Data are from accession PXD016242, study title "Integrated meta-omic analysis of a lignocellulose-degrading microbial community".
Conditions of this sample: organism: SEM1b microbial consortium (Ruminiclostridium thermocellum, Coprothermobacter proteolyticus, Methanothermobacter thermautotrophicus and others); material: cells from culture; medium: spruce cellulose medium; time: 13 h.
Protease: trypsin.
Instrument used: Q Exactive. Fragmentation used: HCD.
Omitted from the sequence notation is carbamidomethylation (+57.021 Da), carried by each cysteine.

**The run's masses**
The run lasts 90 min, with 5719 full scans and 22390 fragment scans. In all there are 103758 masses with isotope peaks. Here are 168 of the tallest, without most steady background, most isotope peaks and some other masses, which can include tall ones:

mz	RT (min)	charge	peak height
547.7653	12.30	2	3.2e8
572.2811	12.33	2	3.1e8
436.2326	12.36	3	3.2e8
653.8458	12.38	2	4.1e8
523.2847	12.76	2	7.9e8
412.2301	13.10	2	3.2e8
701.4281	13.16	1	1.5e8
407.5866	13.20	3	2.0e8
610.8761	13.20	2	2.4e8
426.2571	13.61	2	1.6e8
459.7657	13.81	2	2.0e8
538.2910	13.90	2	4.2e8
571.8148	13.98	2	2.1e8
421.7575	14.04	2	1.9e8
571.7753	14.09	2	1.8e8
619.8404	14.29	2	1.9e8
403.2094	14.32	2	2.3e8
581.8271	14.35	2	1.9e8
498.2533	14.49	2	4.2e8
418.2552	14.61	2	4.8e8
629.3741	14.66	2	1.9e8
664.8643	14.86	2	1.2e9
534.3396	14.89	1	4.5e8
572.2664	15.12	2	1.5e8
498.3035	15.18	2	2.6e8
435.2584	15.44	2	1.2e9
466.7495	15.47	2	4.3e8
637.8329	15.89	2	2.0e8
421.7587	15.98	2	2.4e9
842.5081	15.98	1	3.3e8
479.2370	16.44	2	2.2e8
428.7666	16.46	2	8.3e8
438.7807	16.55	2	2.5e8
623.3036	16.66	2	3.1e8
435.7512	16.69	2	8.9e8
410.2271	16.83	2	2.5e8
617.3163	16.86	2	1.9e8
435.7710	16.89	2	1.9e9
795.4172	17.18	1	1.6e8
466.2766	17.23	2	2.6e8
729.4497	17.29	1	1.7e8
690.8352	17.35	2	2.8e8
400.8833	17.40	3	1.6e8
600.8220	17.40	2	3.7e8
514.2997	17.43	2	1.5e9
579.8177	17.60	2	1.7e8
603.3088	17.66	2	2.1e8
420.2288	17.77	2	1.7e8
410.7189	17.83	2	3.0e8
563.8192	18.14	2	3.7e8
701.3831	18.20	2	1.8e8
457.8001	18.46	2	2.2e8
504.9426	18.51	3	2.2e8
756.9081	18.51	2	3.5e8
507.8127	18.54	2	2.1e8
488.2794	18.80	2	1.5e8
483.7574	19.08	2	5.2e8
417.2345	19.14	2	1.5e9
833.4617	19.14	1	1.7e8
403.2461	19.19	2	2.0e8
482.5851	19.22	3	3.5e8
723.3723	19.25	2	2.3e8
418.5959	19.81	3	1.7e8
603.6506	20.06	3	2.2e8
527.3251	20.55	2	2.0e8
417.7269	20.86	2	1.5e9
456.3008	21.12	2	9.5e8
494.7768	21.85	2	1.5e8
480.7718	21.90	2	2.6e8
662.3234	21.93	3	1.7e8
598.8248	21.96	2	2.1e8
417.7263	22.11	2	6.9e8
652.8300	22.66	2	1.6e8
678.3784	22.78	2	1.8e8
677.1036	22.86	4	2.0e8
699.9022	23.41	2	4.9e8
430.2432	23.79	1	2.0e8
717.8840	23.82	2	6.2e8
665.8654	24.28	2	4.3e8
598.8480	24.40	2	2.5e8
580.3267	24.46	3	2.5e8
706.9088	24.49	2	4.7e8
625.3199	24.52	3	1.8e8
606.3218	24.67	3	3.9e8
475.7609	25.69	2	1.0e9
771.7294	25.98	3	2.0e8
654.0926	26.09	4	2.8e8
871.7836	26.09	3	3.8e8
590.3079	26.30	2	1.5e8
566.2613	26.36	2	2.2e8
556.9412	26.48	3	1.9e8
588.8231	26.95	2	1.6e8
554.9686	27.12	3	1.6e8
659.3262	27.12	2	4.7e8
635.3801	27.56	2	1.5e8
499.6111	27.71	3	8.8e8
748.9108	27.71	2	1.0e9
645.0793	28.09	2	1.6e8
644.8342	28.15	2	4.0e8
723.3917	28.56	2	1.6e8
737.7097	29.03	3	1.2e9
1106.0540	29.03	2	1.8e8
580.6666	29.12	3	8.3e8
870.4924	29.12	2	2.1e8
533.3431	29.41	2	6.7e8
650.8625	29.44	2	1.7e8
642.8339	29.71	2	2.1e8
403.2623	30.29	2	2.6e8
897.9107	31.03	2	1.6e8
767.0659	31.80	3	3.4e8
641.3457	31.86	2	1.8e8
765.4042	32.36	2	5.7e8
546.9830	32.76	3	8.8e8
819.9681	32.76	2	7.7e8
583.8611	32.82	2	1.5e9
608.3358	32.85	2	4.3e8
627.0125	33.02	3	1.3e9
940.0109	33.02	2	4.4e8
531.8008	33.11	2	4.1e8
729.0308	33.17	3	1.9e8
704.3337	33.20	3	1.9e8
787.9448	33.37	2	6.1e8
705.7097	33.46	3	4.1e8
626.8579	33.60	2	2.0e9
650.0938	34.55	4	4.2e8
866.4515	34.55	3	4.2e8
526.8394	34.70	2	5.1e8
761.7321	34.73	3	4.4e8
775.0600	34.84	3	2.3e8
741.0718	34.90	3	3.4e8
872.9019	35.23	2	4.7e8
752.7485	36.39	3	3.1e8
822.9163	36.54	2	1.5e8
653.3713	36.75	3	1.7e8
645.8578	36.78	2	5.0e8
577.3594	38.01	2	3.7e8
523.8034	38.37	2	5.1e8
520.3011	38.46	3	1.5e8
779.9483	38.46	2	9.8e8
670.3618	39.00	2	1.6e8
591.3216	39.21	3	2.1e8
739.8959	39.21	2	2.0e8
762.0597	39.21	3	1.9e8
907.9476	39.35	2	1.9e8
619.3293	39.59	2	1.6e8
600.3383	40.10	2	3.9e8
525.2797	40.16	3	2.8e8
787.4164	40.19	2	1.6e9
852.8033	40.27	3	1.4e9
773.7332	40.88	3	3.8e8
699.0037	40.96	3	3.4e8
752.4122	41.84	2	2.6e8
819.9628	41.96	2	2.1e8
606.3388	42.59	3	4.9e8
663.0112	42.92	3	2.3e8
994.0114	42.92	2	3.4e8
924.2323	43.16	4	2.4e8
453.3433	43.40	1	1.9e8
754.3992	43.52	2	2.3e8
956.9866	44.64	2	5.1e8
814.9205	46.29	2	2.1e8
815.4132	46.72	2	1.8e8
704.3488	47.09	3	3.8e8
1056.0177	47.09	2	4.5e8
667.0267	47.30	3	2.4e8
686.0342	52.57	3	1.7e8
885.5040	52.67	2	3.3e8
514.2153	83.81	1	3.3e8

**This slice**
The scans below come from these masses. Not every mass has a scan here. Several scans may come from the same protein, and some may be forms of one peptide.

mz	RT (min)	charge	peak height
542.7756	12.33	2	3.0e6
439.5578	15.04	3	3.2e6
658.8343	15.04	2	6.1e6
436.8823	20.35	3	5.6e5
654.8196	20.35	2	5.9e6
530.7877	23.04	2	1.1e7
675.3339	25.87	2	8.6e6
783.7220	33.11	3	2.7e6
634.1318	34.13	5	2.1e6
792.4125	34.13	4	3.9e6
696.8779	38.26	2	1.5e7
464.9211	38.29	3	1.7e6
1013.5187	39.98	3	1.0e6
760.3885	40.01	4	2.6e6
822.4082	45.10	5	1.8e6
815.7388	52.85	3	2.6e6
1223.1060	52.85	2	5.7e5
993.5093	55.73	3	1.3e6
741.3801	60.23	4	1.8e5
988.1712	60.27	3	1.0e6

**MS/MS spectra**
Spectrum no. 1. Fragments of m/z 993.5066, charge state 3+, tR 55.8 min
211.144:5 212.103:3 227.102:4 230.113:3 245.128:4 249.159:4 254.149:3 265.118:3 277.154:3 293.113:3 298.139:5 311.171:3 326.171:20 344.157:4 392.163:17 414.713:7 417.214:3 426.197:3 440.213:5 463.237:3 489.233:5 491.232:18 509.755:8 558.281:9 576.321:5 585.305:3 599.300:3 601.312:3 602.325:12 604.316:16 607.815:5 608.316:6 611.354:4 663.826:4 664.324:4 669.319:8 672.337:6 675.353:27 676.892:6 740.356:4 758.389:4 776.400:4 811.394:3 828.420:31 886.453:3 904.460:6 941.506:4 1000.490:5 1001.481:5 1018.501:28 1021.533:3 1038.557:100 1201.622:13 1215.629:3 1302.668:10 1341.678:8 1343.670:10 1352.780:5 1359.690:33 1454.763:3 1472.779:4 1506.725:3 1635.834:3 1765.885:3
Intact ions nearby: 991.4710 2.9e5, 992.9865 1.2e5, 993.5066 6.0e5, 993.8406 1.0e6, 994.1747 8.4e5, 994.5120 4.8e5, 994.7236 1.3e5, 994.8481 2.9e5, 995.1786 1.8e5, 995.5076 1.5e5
Fragment matches: 211.144 -> int(PL), 212.103 -> int(NP), 227.102 -> int(PE), 230.113 -> int(TQ), 245.128 -> b2, 249.159 -> int(YL-CO), 265.118 -> int(TY), 277.154 -> int(YL), 293.113 -> int(EY), 298.139 -> int(PEA), 311.171 -> int(NPV), 326.171 -> int(PVE), 344.157 -> int(TQN), 392.163 -> b3, 414.713 -> y7^2, 426.197 -> int(PEAQ), 440.213 -> int(NPVE), 463.237 -> a4, 489.233 -> int(PVEY), 491.232 -> b4, 576.321 -> a5, 601.312 -> y10^2, 602.325 -> y5, 604.316 -> b5, 611.354 -> b6-CH4SO, 675.353 -> b6, 758.389 -> b7-H2O, 776.400 -> b7, 811.394 -> y7-NH3, 828.420 -> y7, 886.453 -> b8-H2O, 904.460 -> b8, 941.506 -> y8, 1000.490 -> b9-H2O, 1001.481 -> b9-NH3, 1018.501 -> b9, 1021.533 -> y9-NH3, 1038.557 -> y9, 1201.622 -> y10, 1302.668 -> y11, 1341.678 -> y12-H2O, 1343.670 -> b12, 1359.690 -> y12, 1454.763 -> y13-H2O, 1472.779 -> y13, 1506.725 -> b13, 1635.834 -> y14
Match: PFM[Oxidation]VLATQNPVEYLGTYPLPEAQLDR
Est. probability: 99%
From: ATPase associated with various cellular activities AAA_3 (Cthe_1054, A3DEA7, Acetivibrio thermocellus)

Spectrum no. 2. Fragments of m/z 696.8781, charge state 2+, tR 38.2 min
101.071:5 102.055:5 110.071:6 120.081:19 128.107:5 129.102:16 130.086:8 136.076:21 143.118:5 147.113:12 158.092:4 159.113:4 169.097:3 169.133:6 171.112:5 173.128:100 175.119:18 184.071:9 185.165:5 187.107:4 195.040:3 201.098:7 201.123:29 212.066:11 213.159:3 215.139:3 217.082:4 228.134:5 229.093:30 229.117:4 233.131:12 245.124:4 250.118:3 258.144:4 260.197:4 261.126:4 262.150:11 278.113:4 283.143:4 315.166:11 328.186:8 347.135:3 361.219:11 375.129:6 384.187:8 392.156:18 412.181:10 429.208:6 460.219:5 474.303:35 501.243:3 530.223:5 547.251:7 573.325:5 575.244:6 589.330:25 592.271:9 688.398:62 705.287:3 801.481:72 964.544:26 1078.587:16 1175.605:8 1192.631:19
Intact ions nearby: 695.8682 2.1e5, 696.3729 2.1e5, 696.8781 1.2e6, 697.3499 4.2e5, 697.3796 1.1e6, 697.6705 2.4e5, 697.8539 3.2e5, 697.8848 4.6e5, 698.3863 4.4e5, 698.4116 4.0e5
Fragment matches: 136.076 -> imm Y, 158.092 -> y1-NH3, 159.113 -> int(VS-CO), 169.097 -> int(VS-H2O), 173.128 -> a2, 175.119 -> y1, 185.165 -> int(IV-CO), 187.107 -> int(VS), 201.098 -> int(NN-CO), 201.123 -> b2, 213.159 -> int(IV), 228.134 -> int(IN), 229.093 -> int(NN), 229.117 -> int(DI), 245.124 -> y2-NH3, 250.118 -> int(NY-CO), 262.150 -> y2, 278.113 -> int(NY), 315.166 -> b3, 328.186 -> int(IVD), 361.219 -> y3, 392.156 -> int(NNY), 412.181 -> b4-NH3, 429.208 -> b4, 474.303 -> y4, 575.244 -> b5-NH3, 589.330 -> y5, 592.271 -> b5, 688.398 -> y6, 801.481 -> y7, 964.544 -> y8, 1078.587 -> y9, 1175.605 -> y10-NH3, 1192.631 -> y10
Match: SINNYIVDIVSR
Est. probability: 99%
From: ATPase associated with various cellular activities AAA_3 (Cthe_1054, A3DEA7, Acetivibrio thermocellus)

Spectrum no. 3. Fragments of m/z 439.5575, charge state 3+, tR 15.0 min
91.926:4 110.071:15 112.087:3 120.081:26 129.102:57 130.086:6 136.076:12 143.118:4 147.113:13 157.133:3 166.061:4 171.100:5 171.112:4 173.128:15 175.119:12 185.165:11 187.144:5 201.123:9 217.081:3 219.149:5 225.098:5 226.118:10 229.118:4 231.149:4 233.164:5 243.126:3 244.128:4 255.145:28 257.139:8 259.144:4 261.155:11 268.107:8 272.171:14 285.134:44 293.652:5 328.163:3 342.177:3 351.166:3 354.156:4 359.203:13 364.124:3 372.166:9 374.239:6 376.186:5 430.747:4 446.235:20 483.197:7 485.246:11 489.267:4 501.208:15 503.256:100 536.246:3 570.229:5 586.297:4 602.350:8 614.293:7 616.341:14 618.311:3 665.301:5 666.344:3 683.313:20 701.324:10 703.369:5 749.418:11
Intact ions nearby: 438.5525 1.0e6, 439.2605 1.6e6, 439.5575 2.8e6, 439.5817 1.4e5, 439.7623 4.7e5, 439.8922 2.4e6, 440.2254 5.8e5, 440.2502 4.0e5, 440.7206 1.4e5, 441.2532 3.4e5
Fragment matches: 110.071 -> imm H, 112.087 -> imm R-NH3, 120.081 -> imm F, 143.118 -> int(LG-CO), 171.100 -> y3-H2O^2, 171.112 -> int(LG), 173.128 -> int(IS-CO), 175.119 -> y1, 201.123 -> int(IS), 217.081 -> int(SE), 225.098 -> int(HS), 243.126 -> y5-H2O^2, 255.145 -> y2-NH3, 257.139 -> a2, 272.171 -> y2, 285.134 -> b2, 342.177 -> y3-NH3, 351.166 -> b6^2, 354.156 -> b3-H2O, 359.203 -> y3, 372.166 -> b3, 446.235 -> y4, 483.197 -> b4-H2O, 485.246 -> y5-H2O, 501.208 -> b4, 503.256 -> y5, 586.297 -> a5, 614.293 -> b5, 616.341 -> y6, 683.313 -> b6-H2O, 701.324 -> b6, 703.369 -> y7
Match: FHSEISLGSSPR
Est. probability: 99%
From: ATPase associated with various cellular activities AAA_3 (Cthe_1054, A3DEA7, Acetivibrio thermocellus)

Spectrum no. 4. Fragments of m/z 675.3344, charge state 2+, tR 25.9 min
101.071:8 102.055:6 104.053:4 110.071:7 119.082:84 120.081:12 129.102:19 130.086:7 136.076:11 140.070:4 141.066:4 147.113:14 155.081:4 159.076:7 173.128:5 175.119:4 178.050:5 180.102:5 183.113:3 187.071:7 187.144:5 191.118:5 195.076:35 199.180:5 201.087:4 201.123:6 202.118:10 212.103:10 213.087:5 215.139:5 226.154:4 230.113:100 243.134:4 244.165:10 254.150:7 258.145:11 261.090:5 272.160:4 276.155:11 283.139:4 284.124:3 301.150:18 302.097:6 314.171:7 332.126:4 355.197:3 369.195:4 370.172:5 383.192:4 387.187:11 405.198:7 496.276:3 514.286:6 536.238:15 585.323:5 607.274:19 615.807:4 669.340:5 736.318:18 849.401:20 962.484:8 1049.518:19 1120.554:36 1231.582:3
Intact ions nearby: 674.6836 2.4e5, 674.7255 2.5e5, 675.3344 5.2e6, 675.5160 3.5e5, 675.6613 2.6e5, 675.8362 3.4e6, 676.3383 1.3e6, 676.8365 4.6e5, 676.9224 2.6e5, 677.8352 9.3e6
Fragment matches: 101.071 -> imm Q, 102.055 -> imm E, 104.053 -> imm M, 129.102 -> y1-H2O, 130.086 -> y1-NH3, 141.066 -> int(AS-H2O), 147.113 -> y1, 159.076 -> int(AS), 173.128 -> int(SL-CO), 183.113 -> int(SL-H2O), 201.087 -> int(EA), 201.123 -> int(SL), 202.118 -> a2, 212.103 -> b2-H2O, 213.087 -> b2-NH3, 215.139 -> int(LE-CO), 230.113 -> b2, 243.134 -> int(LE), 254.150 -> int(ASL-H2O), 258.145 -> y2-H2O, 261.090 -> int(ME), 272.160 -> int(ASL), 276.155 -> y2, 283.139 -> b3-H2O, 284.124 -> b3-NH3, 301.150 -> b3, 314.171 -> int(LEA), 332.126 -> int(EAM), 370.172 -> b4-H2O, 387.187 -> y3-H2O, 405.198 -> y3, 536.238 -> y4, 607.274 -> y5, 615.807 -> y11-H2O^2, 736.318 -> y6, 849.401 -> y7, 962.484 -> y8, 1049.518 -> y9, 1120.554 -> y10, 1231.582 -> y11-NH3
Match: TQASLLEAMEEK
Est. probability: 99%
From: ATPase associated with various cellular activities AAA_3 (Cthe_1054, A3DEA7, Acetivibrio thermocellus)

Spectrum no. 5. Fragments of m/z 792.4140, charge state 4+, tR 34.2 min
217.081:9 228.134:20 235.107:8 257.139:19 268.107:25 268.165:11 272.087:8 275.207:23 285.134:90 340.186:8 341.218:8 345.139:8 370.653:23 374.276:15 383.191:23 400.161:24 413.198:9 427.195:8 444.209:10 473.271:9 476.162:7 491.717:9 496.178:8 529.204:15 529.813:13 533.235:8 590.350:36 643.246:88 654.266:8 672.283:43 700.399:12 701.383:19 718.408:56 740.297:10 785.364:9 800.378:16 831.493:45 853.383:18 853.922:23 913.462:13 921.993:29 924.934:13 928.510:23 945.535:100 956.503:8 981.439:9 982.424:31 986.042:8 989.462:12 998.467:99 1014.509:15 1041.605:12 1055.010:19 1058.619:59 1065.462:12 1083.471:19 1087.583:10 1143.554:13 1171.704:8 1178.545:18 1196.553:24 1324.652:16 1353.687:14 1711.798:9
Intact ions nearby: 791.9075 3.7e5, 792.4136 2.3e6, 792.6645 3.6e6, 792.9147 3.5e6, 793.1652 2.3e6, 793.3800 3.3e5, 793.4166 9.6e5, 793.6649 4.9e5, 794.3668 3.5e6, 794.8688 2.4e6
Fragment matches: 217.081 -> int(SE), 228.134 -> int(LN), 257.139 -> a2, 268.165 -> int(PVA), 275.207 -> y2, 285.134 -> b2, 340.186 -> int(PLE), 341.218 -> int(ILN), 345.139 -> int(QSE), 370.653 -> b6^2, 374.276 -> y3, 383.191 -> int(PVAD), 400.161 -> b3, 427.195 -> b7^2, 444.209 -> int(QSEV), 473.271 -> y8^2, 491.717 -> b8^2, 496.178 -> int(HDEN), 529.204 -> b4, 529.813 -> y9^2, 533.235 -> b9-H2O^2, 590.350 -> y5, 643.246 -> b5, 700.399 -> y6-H2O, 701.383 -> y6-NH3, 718.408 -> y6, 740.297 -> b6, 831.493 -> y7, 853.383 -> b7, 853.922 -> b15^2, 921.993 -> y17^2, 928.510 -> y8-NH3, 945.535 -> y8, 982.424 -> b8, 986.042 -> y18^2, 989.462 -> b18-H2O^2, 998.467 -> b18^2, 1055.010 -> b19^2, 1058.619 -> y9, 1065.462 -> b9-H2O, 1083.471 -> b9, 1171.704 -> y10, 1178.545 -> b10-H2O, 1196.553 -> b10, 1324.652 -> b11
Match: FHDENPLETLKPVADSSDILNIQSEVKK
Est. probability: 99%
From: ATPase associated with various cellular activities AAA_3 (Cthe_1054, A3DEA7, Acetivibrio thermocellus)

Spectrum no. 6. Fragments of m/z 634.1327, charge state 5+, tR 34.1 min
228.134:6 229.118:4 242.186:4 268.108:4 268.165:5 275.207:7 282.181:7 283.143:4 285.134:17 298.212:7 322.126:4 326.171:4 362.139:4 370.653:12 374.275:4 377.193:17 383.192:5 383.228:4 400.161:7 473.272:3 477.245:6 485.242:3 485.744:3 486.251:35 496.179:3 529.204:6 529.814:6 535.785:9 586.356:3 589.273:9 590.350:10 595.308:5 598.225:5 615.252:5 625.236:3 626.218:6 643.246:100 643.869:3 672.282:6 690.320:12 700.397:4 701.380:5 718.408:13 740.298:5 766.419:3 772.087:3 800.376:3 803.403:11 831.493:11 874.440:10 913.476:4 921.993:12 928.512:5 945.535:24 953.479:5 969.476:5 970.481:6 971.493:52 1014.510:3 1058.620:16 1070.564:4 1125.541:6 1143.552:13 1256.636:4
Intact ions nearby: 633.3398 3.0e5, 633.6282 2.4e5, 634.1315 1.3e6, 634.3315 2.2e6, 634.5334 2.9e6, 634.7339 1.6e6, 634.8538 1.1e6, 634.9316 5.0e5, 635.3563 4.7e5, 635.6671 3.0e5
The same neutral mass as scan 5, in a different charge state and at about the same time. Recurring here: that scan's y5, y6, y7, y8, y8^2, y9, y9^2 and y17^2.
Fragment matches: 228.134 -> int(LN), 229.118 -> int(DI), 242.186 -> int(LK), 268.165 -> int(PVA), 275.207 -> y2, 285.134 -> b2, 322.126 -> b5^2, 362.139 -> b6-NH3^2, 370.653 -> b6^2, 374.275 -> y3, 383.192 -> int(PVAD), 400.161 -> b3, 473.272 -> y8^2, 496.179 -> int(HDEN), 529.204 -> b4, 529.814 -> y9^2, 586.356 -> y10^2, 590.350 -> y5, 615.252 -> a5, 625.236 -> b5-H2O, 626.218 -> b5-NH3, 643.246 -> b5, 643.869 -> y11^2, 700.397 -> y6-H2O, 701.380 -> y6-NH3, 718.408 -> y6, 740.298 -> b6, 772.087 -> y21^3, 831.493 -> y7, 913.476 -> y17-NH3^2, 921.993 -> y17^2, 928.512 -> y8-NH3, 945.535 -> y8, 1058.620 -> y9
Match: FHDENPLETLKPVADSSDILNIQSEVKK
Est. probability: 99%
From: ATPase associated with various cellular activities AAA_3 (Cthe_1054, A3DEA7, Acetivibrio thermocellus)

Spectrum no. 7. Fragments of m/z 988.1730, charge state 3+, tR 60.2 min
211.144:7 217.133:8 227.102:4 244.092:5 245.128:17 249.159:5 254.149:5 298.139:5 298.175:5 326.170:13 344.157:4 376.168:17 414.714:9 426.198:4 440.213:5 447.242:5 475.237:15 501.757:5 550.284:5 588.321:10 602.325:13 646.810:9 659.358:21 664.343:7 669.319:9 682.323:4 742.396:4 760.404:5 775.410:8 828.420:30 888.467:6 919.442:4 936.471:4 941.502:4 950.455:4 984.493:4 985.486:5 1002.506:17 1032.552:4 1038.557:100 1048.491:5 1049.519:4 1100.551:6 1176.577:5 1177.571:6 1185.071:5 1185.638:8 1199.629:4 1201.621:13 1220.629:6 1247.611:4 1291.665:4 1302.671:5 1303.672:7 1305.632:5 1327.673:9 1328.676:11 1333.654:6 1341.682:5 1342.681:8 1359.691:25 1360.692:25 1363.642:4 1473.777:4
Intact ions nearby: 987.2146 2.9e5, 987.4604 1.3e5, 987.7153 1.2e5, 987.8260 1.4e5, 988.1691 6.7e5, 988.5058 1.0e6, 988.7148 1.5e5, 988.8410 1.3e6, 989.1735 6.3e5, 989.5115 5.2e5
Compared with scan 1, the neutral mass is about 16.00 Da lighter. The peaks in common include that scan's y5, y7, y7^2, y8, y9, y10, y11 and y12. Moved by the same mass: that scan's b3 to 376.168, b4 to 475.237, b5 to 588.321, b6 to 659.358, b7 to 760.404.
Fragment matches: 211.144 -> int(PL), 217.133 -> a2, 227.102 -> int(PE), 245.128 -> b2, 298.139 -> int(PEA), 326.170 -> int(PVE), 344.157 -> int(TQN), 376.168 -> b3, 414.714 -> y7^2, 426.198 -> int(PEAQ), 440.213 -> int(NPVE), 447.242 -> a4, 475.237 -> b4, 588.321 -> b5, 602.325 -> y5, 659.358 -> b6, 742.396 -> b7-H2O, 760.404 -> b7, 828.420 -> y7, 888.467 -> b8, 941.502 -> y8, 984.493 -> b9-H2O, 985.486 -> b9-NH3, 1002.506 -> b9, 1038.557 -> y9, 1201.621 -> y10, 1302.671 -> y11, 1303.672 -> y11 M+1, 1327.673 -> b12, 1328.676 -> b12 M+1, 1341.682 -> y12-H2O, 1342.681 -> y12-H2O M+1, 1359.691 -> y12, 1360.692 -> y12 M+1
Match: PFMVLATQNPVEYLGTYPLPEAQLDR
Est. probability: 99%
From: ATPase associated with various cellular activities AAA_3 (Cthe_1054, A3DEA7, Acetivibrio thermocellus)

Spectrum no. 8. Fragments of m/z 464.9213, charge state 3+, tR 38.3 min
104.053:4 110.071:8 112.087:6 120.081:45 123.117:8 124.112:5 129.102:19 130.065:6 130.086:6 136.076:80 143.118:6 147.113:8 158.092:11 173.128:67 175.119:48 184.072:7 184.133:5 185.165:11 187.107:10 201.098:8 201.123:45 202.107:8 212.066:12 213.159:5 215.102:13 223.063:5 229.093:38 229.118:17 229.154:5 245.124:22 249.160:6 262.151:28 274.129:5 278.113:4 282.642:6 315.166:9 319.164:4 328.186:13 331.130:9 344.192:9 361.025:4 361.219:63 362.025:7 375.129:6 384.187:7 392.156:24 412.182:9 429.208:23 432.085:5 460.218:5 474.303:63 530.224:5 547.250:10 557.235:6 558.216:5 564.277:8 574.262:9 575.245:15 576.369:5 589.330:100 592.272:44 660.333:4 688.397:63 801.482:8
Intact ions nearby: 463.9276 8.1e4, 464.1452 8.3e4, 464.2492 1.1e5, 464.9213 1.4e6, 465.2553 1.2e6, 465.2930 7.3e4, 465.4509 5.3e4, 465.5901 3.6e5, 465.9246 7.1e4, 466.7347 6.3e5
Same neutral mass as scan 2, at another charge and at about the same time. The peaks in common include scan 2's b5, y1, y2, y3, y4, y5, y6 and y7.
Fragment matches: 112.087 -> imm R-NH3, 136.076 -> imm Y, 158.092 -> y1-NH3, 173.128 -> a2, 175.119 -> y1, 185.165 -> int(IV-CO), 187.107 -> int(VS), 201.098 -> int(NN-CO), 201.123 -> b2, 213.159 -> int(IV), 215.102 -> int(VD), 229.093 -> int(NN), 229.118 -> int(DI), 245.124 -> y2-NH3, 262.151 -> y2, 278.113 -> int(NY), 315.166 -> b3, 328.186 -> int(IVD), 344.192 -> y3-NH3, 361.219 -> y3, 392.156 -> int(NNY), 412.182 -> b4-NH3, 429.208 -> b4, 474.303 -> y4, 564.277 -> a5, 574.262 -> b5-H2O, 575.245 -> b5-NH3, 589.330 -> y5, 592.272 -> b5, 688.397 -> y6, 801.482 -> y7
Match: SINNYIVDIVSR
Est. probability: 99%
From: ATPase associated with various cellular activities AAA_3 (Cthe_1054, A3DEA7, Acetivibrio thermocellus)

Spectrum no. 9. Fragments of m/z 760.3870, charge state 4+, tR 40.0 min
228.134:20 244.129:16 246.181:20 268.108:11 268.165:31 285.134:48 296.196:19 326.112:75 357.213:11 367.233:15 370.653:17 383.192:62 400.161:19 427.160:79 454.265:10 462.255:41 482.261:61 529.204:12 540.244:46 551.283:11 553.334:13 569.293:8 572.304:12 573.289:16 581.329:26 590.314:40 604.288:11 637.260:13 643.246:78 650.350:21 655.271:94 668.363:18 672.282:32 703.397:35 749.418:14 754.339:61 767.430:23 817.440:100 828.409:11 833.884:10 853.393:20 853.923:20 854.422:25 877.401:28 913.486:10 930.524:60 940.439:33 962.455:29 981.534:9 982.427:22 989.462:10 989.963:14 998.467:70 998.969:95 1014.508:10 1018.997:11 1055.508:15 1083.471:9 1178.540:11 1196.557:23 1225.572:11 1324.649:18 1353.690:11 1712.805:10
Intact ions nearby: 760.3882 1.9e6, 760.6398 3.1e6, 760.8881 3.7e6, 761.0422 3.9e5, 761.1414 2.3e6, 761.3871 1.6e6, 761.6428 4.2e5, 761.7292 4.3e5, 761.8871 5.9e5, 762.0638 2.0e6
Against scan 5, the neutral mass is about 128.11 Da lighter. Shared peaks include scan 5's b5, b6^2, b8, b9, b10, b11, b15^2 and b18^2. Shifted by that mass: that scan's y6 to 590.314 (y5 here), y7 to 703.397 (y6 here), y8 to 817.440 (y7 here), y9 to 930.524 (y8 here).
Fragment matches: 228.134 -> int(LN), 246.181 -> y2, 268.165 -> int(PVA), 285.134 -> b2, 357.213 -> y3-H2O, 370.653 -> b6^2, 383.192 -> int(PVAD), 400.161 -> b3, 462.255 -> y4, 529.204 -> b4, 572.304 -> y5-H2O, 573.289 -> y5-NH3, 590.314 -> y5, 643.246 -> b5, 703.397 -> y6, 817.440 -> y7, 853.923 -> b15^2, 854.422 -> b15^2 M+1, 930.524 -> y8, 982.427 -> b8, 989.462 -> b18-H2O^2, 989.963 -> b18-H2O^2 M+1, 998.467 -> b18^2, 998.969 -> b18^2 M+1, 1083.471 -> b9, 1178.540 -> b10-H2O, 1196.557 -> b10, 1324.649 -> b11
Match: FHDENPLETLKPVADSSDILNIQSEVK
Est. probability: 99%
From: ATPase associated with various cellular activities AAA_3 (Cthe_1054, A3DEA7, Acetivibrio thermocellus)

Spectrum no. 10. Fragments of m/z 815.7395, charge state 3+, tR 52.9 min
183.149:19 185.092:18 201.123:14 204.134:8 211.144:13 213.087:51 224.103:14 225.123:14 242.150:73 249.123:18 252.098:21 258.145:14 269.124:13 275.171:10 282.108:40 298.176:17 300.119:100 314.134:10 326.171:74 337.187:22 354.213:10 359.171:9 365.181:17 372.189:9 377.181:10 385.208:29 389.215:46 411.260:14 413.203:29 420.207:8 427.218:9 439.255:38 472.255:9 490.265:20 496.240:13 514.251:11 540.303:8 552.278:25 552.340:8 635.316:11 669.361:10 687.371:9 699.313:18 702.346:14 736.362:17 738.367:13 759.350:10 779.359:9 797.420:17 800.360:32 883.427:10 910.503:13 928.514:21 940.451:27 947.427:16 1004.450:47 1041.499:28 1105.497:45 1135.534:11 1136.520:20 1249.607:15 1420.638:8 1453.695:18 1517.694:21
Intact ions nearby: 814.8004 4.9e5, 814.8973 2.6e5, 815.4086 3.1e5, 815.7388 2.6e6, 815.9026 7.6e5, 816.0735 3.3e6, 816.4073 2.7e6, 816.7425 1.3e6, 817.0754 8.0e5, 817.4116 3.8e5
Fragment matches: 225.123 -> b2-NH3, 242.150 -> b2, 258.145 -> y2-NH3, 275.171 -> y2, 282.108 -> int(PSD-H2O), 298.176 -> int(LPS), 300.119 -> int(PSD), 314.134 -> int(TPD), 326.171 -> int(PDI), 359.171 -> int(QFT-H2O), 372.189 -> b3-NH3, 377.181 -> int(QFT), 389.215 -> b3, 411.260 -> int(ILPS), 413.203 -> int(LPSD), 427.218 -> int(TPDI), 439.255 -> int(PDIL), 472.255 -> b4-H2O, 490.265 -> b4, 514.251 -> int(PSDIT), 552.278 -> y4, 635.316 -> y5-CH4SO, 699.313 -> y5, 702.346 -> b6, 736.362 -> y6-CH4SO, 759.350 -> y13^2, 797.420 -> b7-H2O, 800.360 -> y6, 883.427 -> y7-CH4SO, 910.503 -> b8-H2O, 928.514 -> b8, 940.451 -> y8-CH4SO, 947.427 -> y7, 1004.450 -> y8, 1041.499 -> y9-CH4SO, 1105.497 -> y9, 1420.638 -> y12, 1453.695 -> y13-CH4SO, 1517.694 -> y13
Match: IQFTPDILPSDITGFTM[Oxidation]YNQK
Est. probability: 99%
From: ATPase associated with various cellular activities AAA_3 (Cthe_1054, A3DEA7, Acetivibrio thermocellus)

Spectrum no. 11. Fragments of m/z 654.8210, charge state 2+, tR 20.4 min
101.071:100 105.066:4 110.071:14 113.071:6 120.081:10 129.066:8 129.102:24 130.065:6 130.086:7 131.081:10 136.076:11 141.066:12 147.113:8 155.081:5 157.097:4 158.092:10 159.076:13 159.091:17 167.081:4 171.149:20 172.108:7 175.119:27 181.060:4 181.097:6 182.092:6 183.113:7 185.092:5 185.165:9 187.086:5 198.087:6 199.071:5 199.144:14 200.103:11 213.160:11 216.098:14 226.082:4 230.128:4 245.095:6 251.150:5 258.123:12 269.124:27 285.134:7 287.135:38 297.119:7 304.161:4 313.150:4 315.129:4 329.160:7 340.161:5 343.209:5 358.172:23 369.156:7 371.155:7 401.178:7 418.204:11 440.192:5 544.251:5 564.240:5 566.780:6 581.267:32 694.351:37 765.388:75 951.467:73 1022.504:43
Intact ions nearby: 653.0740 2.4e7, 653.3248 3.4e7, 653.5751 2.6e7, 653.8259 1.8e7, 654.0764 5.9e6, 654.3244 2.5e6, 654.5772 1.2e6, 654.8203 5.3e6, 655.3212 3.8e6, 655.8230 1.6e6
Fragment matches: 101.071 -> imm Q, 131.081 -> a2, 136.076 -> imm Y, 141.066 -> b2-H2O, 158.092 -> y1-NH3, 159.076 -> b2, 159.091 -> imm W, 172.108 -> int(QA-CO), 175.119 -> y1, 198.087 -> int(SQ-H2O), 200.103 -> int(QA), 216.098 -> int(SQ), 230.128 -> int(AW-CO), 258.123 -> int(AW), 269.124 -> b3-H2O, 287.135 -> b3, 304.161 -> y2, 329.160 -> int(AWA), 340.161 -> b4-H2O, 358.172 -> b4, 401.178 -> y3-NH3, 418.204 -> y3, 544.251 -> b5, 564.240 -> y4-NH3, 566.780 -> y9-H2O^2, 581.267 -> y4, 694.351 -> y5, 765.388 -> y6, 951.467 -> y7, 1022.504 -> y8
Match: ASQAWALYNER
Est. probability: 99%
From: ATPase associated with various cellular activities AAA_3 (Cthe_1054, A3DEA7, Acetivibrio thermocellus)

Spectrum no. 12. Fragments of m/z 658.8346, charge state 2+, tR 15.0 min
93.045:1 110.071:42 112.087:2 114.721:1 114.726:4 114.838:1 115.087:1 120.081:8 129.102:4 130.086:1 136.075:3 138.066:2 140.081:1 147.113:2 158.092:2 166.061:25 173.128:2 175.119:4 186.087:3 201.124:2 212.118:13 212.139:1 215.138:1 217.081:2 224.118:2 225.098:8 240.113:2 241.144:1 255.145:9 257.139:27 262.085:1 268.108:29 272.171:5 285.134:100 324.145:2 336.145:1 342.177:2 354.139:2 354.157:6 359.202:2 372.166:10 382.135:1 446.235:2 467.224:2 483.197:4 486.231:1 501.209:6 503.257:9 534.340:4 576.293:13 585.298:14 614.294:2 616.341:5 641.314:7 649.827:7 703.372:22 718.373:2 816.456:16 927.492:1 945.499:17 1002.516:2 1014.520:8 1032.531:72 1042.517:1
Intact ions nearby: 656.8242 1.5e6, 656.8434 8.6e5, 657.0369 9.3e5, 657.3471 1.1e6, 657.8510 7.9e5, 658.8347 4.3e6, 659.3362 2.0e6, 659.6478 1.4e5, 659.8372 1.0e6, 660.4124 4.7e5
The same neutral mass as scan 3, in a different charge state and at about the same time. The peaks in common include that scan's b5, y1, y2, y3, y4, y5, y6 and y7.
Fragment matches: 110.071 -> imm H, 112.087 -> imm R-NH3, 120.081 -> imm F, 158.092 -> y1-NH3, 173.128 -> int(IS-CO), 175.119 -> y1, 201.124 -> int(IS), 217.081 -> int(SE), 225.098 -> int(HS), 255.145 -> y2-NH3, 257.139 -> a2, 272.171 -> y2, 285.134 -> b2, 342.177 -> y3-NH3, 354.139 -> int(HSE), 354.157 -> b3-H2O, 359.202 -> y3, 372.166 -> b3, 446.235 -> y4, 467.224 -> int(HSEI), 483.197 -> b4-H2O, 486.231 -> y5-NH3, 501.209 -> b4, 503.257 -> y5, 576.293 -> y11-H2O^2, 585.298 -> y11^2, 614.294 -> b5, 616.341 -> y6, 649.827 -> prec-H2O^2, 703.372 -> y7, 816.456 -> y8, 927.492 -> y9-H2O, 945.499 -> y9, 1014.520 -> y10-H2O, 1032.531 -> y10
Match: FHSEISLGSSPR
Est. probability: 99%
From: ATPase associated with various cellular activities AAA_3 (Cthe_1054, A3DEA7, Acetivibrio thermocellus)

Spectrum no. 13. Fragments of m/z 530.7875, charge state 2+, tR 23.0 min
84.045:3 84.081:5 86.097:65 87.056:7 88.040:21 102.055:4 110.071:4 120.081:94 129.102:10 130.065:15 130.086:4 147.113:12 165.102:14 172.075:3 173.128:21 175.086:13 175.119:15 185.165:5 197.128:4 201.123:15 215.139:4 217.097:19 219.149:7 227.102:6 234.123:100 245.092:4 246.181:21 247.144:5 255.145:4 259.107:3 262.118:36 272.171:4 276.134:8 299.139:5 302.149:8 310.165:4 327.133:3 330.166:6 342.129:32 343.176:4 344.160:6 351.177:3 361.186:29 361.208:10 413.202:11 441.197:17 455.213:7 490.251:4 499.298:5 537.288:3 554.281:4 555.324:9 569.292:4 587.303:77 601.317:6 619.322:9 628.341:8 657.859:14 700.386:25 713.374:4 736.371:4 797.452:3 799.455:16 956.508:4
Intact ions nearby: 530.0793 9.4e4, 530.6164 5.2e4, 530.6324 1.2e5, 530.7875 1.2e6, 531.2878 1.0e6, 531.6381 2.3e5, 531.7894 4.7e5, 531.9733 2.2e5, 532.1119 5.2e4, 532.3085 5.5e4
Fragment matches: 84.045 -> imm E-H2O, 84.081 -> imm K-NH3, 86.097 -> imm L/I, 87.056 -> a1, 88.040 -> imm D, 102.055 -> imm E, 120.081 -> imm F, 129.102 -> y1-H2O, 130.086 -> y1-NH3, 147.113 -> y1, 219.149 -> int(FV-CO), 227.102 -> int(PE), 234.123 -> a2, 245.092 -> b2-NH3, 246.181 -> y2, 247.144 -> int(FV), 262.118 -> b2, 342.129 -> int(PED), 343.176 -> b3-H2O, 344.160 -> b3-NH3, 361.186 -> b3, 361.208 -> y3, 441.197 -> int(PEDV), 455.213 -> int(IPED), 490.251 -> y4, 569.292 -> y5-H2O, 587.303 -> y5, 700.386 -> y6, 799.455 -> y7
Match: NFVIPEDVK
Est. probability: 99%
From: ATPase associated with various cellular activities AAA_3 (Cthe_1054, A3DEA7, Acetivibrio thermocellus)

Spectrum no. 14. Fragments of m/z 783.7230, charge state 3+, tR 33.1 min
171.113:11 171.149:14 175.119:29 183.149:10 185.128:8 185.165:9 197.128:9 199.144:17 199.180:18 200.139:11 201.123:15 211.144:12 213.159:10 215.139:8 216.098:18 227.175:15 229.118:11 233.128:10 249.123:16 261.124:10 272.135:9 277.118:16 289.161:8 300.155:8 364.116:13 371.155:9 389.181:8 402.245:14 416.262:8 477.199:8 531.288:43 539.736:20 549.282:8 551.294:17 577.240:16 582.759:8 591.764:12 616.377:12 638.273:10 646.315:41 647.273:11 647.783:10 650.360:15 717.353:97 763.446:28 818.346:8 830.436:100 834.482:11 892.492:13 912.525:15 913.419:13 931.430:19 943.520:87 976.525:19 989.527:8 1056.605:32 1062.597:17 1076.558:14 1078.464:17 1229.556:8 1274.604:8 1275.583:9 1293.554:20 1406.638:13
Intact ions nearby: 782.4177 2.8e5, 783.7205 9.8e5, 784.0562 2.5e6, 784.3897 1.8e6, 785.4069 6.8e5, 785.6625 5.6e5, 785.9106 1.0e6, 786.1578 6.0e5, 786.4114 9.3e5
Fragment matches: 175.119 -> y1, 185.128 -> int(LA), 199.180 -> int(II-CO), 201.123 -> int(SI), 216.098 -> int(SQ), 227.175 -> int(II), 249.123 -> a2, 272.135 -> y2-NH3, 277.118 -> b2, 289.161 -> y2, 300.155 -> int(LAD), 402.245 -> y3, 531.288 -> y4, 539.736 -> b9^2, 577.240 -> b4, 638.273 -> b11-H2O^2, 646.315 -> y5, 717.353 -> y6, 818.346 -> b7, 830.436 -> y7, 913.419 -> b8-H2O, 931.430 -> b8, 943.520 -> y8, 1056.605 -> y9, 1078.464 -> b9, 1229.556 -> b11-CH4SO, 1293.554 -> b11, 1406.638 -> b12
Match: FEYHPGSIM[Oxidation]SQIILADEINR
Est. probability: 99%
From: ATPase associated with various cellular activities AAA_3 (Cthe_1054, A3DEA7, Acetivibrio thermocellus)

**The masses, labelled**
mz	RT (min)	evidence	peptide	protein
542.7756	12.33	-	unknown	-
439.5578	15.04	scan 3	FHSEISLGSSPR	ATPase associated with various cellular activities AAA_3 (A3DEA7)
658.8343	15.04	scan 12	FHSEISLGSSPR	ATPase associated with various cellular activities AAA_3 (A3DEA7)
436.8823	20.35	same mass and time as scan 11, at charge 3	ASQAWALYNER	ATPase associated with various cellular activities AAA_3 (A3DEA7)
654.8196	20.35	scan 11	ASQAWALYNER	ATPase associated with various cellular activities AAA_3 (A3DEA7)
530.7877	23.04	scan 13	NFVIPEDVK	ATPase associated with various cellular activities AAA_3 (A3DEA7)
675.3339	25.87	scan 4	TQASLLEAMEEK	ATPase associated with various cellular activities AAA_3 (A3DEA7)
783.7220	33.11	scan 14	FEYHPGSIM[Oxidation]SQIILADEINR	ATPase associated with various cellular activities AAA_3 (A3DEA7)
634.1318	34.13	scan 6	FHDENPLETLKPVADSSDILNIQSEVKK	ATPase associated with various cellular activities AAA_3 (A3DEA7)
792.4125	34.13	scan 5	FHDENPLETLKPVADSSDILNIQSEVKK	ATPase associated with various cellular activities AAA_3 (A3DEA7)
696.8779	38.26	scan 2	SINNYIVDIVSR	ATPase associated with various cellular activities AAA_3 (A3DEA7)
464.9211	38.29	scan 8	SINNYIVDIVSR	ATPase associated with various cellular activities AAA_3 (A3DEA7)
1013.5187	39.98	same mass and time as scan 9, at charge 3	FHDENPLETLKPVADSSDILNIQSEVK	ATPase associated with various cellular activities AAA_3 (A3DEA7)
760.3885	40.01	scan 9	FHDENPLETLKPVADSSDILNIQSEVK	ATPase associated with various cellular activities AAA_3 (A3DEA7)
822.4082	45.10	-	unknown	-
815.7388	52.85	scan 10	IQFTPDILPSDITGFTM[Oxidation]YNQK	ATPase associated with various cellular activities AAA_3 (A3DEA7)
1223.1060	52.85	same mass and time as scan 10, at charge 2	IQFTPDILPSDITGFTM[Oxidation]YNQK	ATPase associated with various cellular activities AAA_3 (A3DEA7)
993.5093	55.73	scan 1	PFM[Oxidation]VLATQNPVEYLGTYPLPEAQLDR	ATPase associated with various cellular activities AAA_3 (A3DEA7)
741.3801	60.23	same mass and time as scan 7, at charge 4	PFMVLATQNPVEYLGTYPLPEAQLDR	ATPase associated with various cellular activities AAA_3 (A3DEA7)
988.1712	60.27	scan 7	PFMVLATQNPVEYLGTYPLPEAQLDR	ATPase associated with various cellular activities AAA_3 (A3DEA7)

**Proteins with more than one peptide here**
- Scans 1, 2, 3, 4, 5, 6, 7, 8, 9, 10, 11, 12, 13 and 14: 10 peptides of ATPase associated with various cellular activities AAA_3 (Cthe_1054, A3DEA7, Acetivibrio thermocellus). These scans cover residues 67-87, 91-110, 115-126, 140-165, 187-214, 220-231, 234-245 and 253-272 of its 318 residues.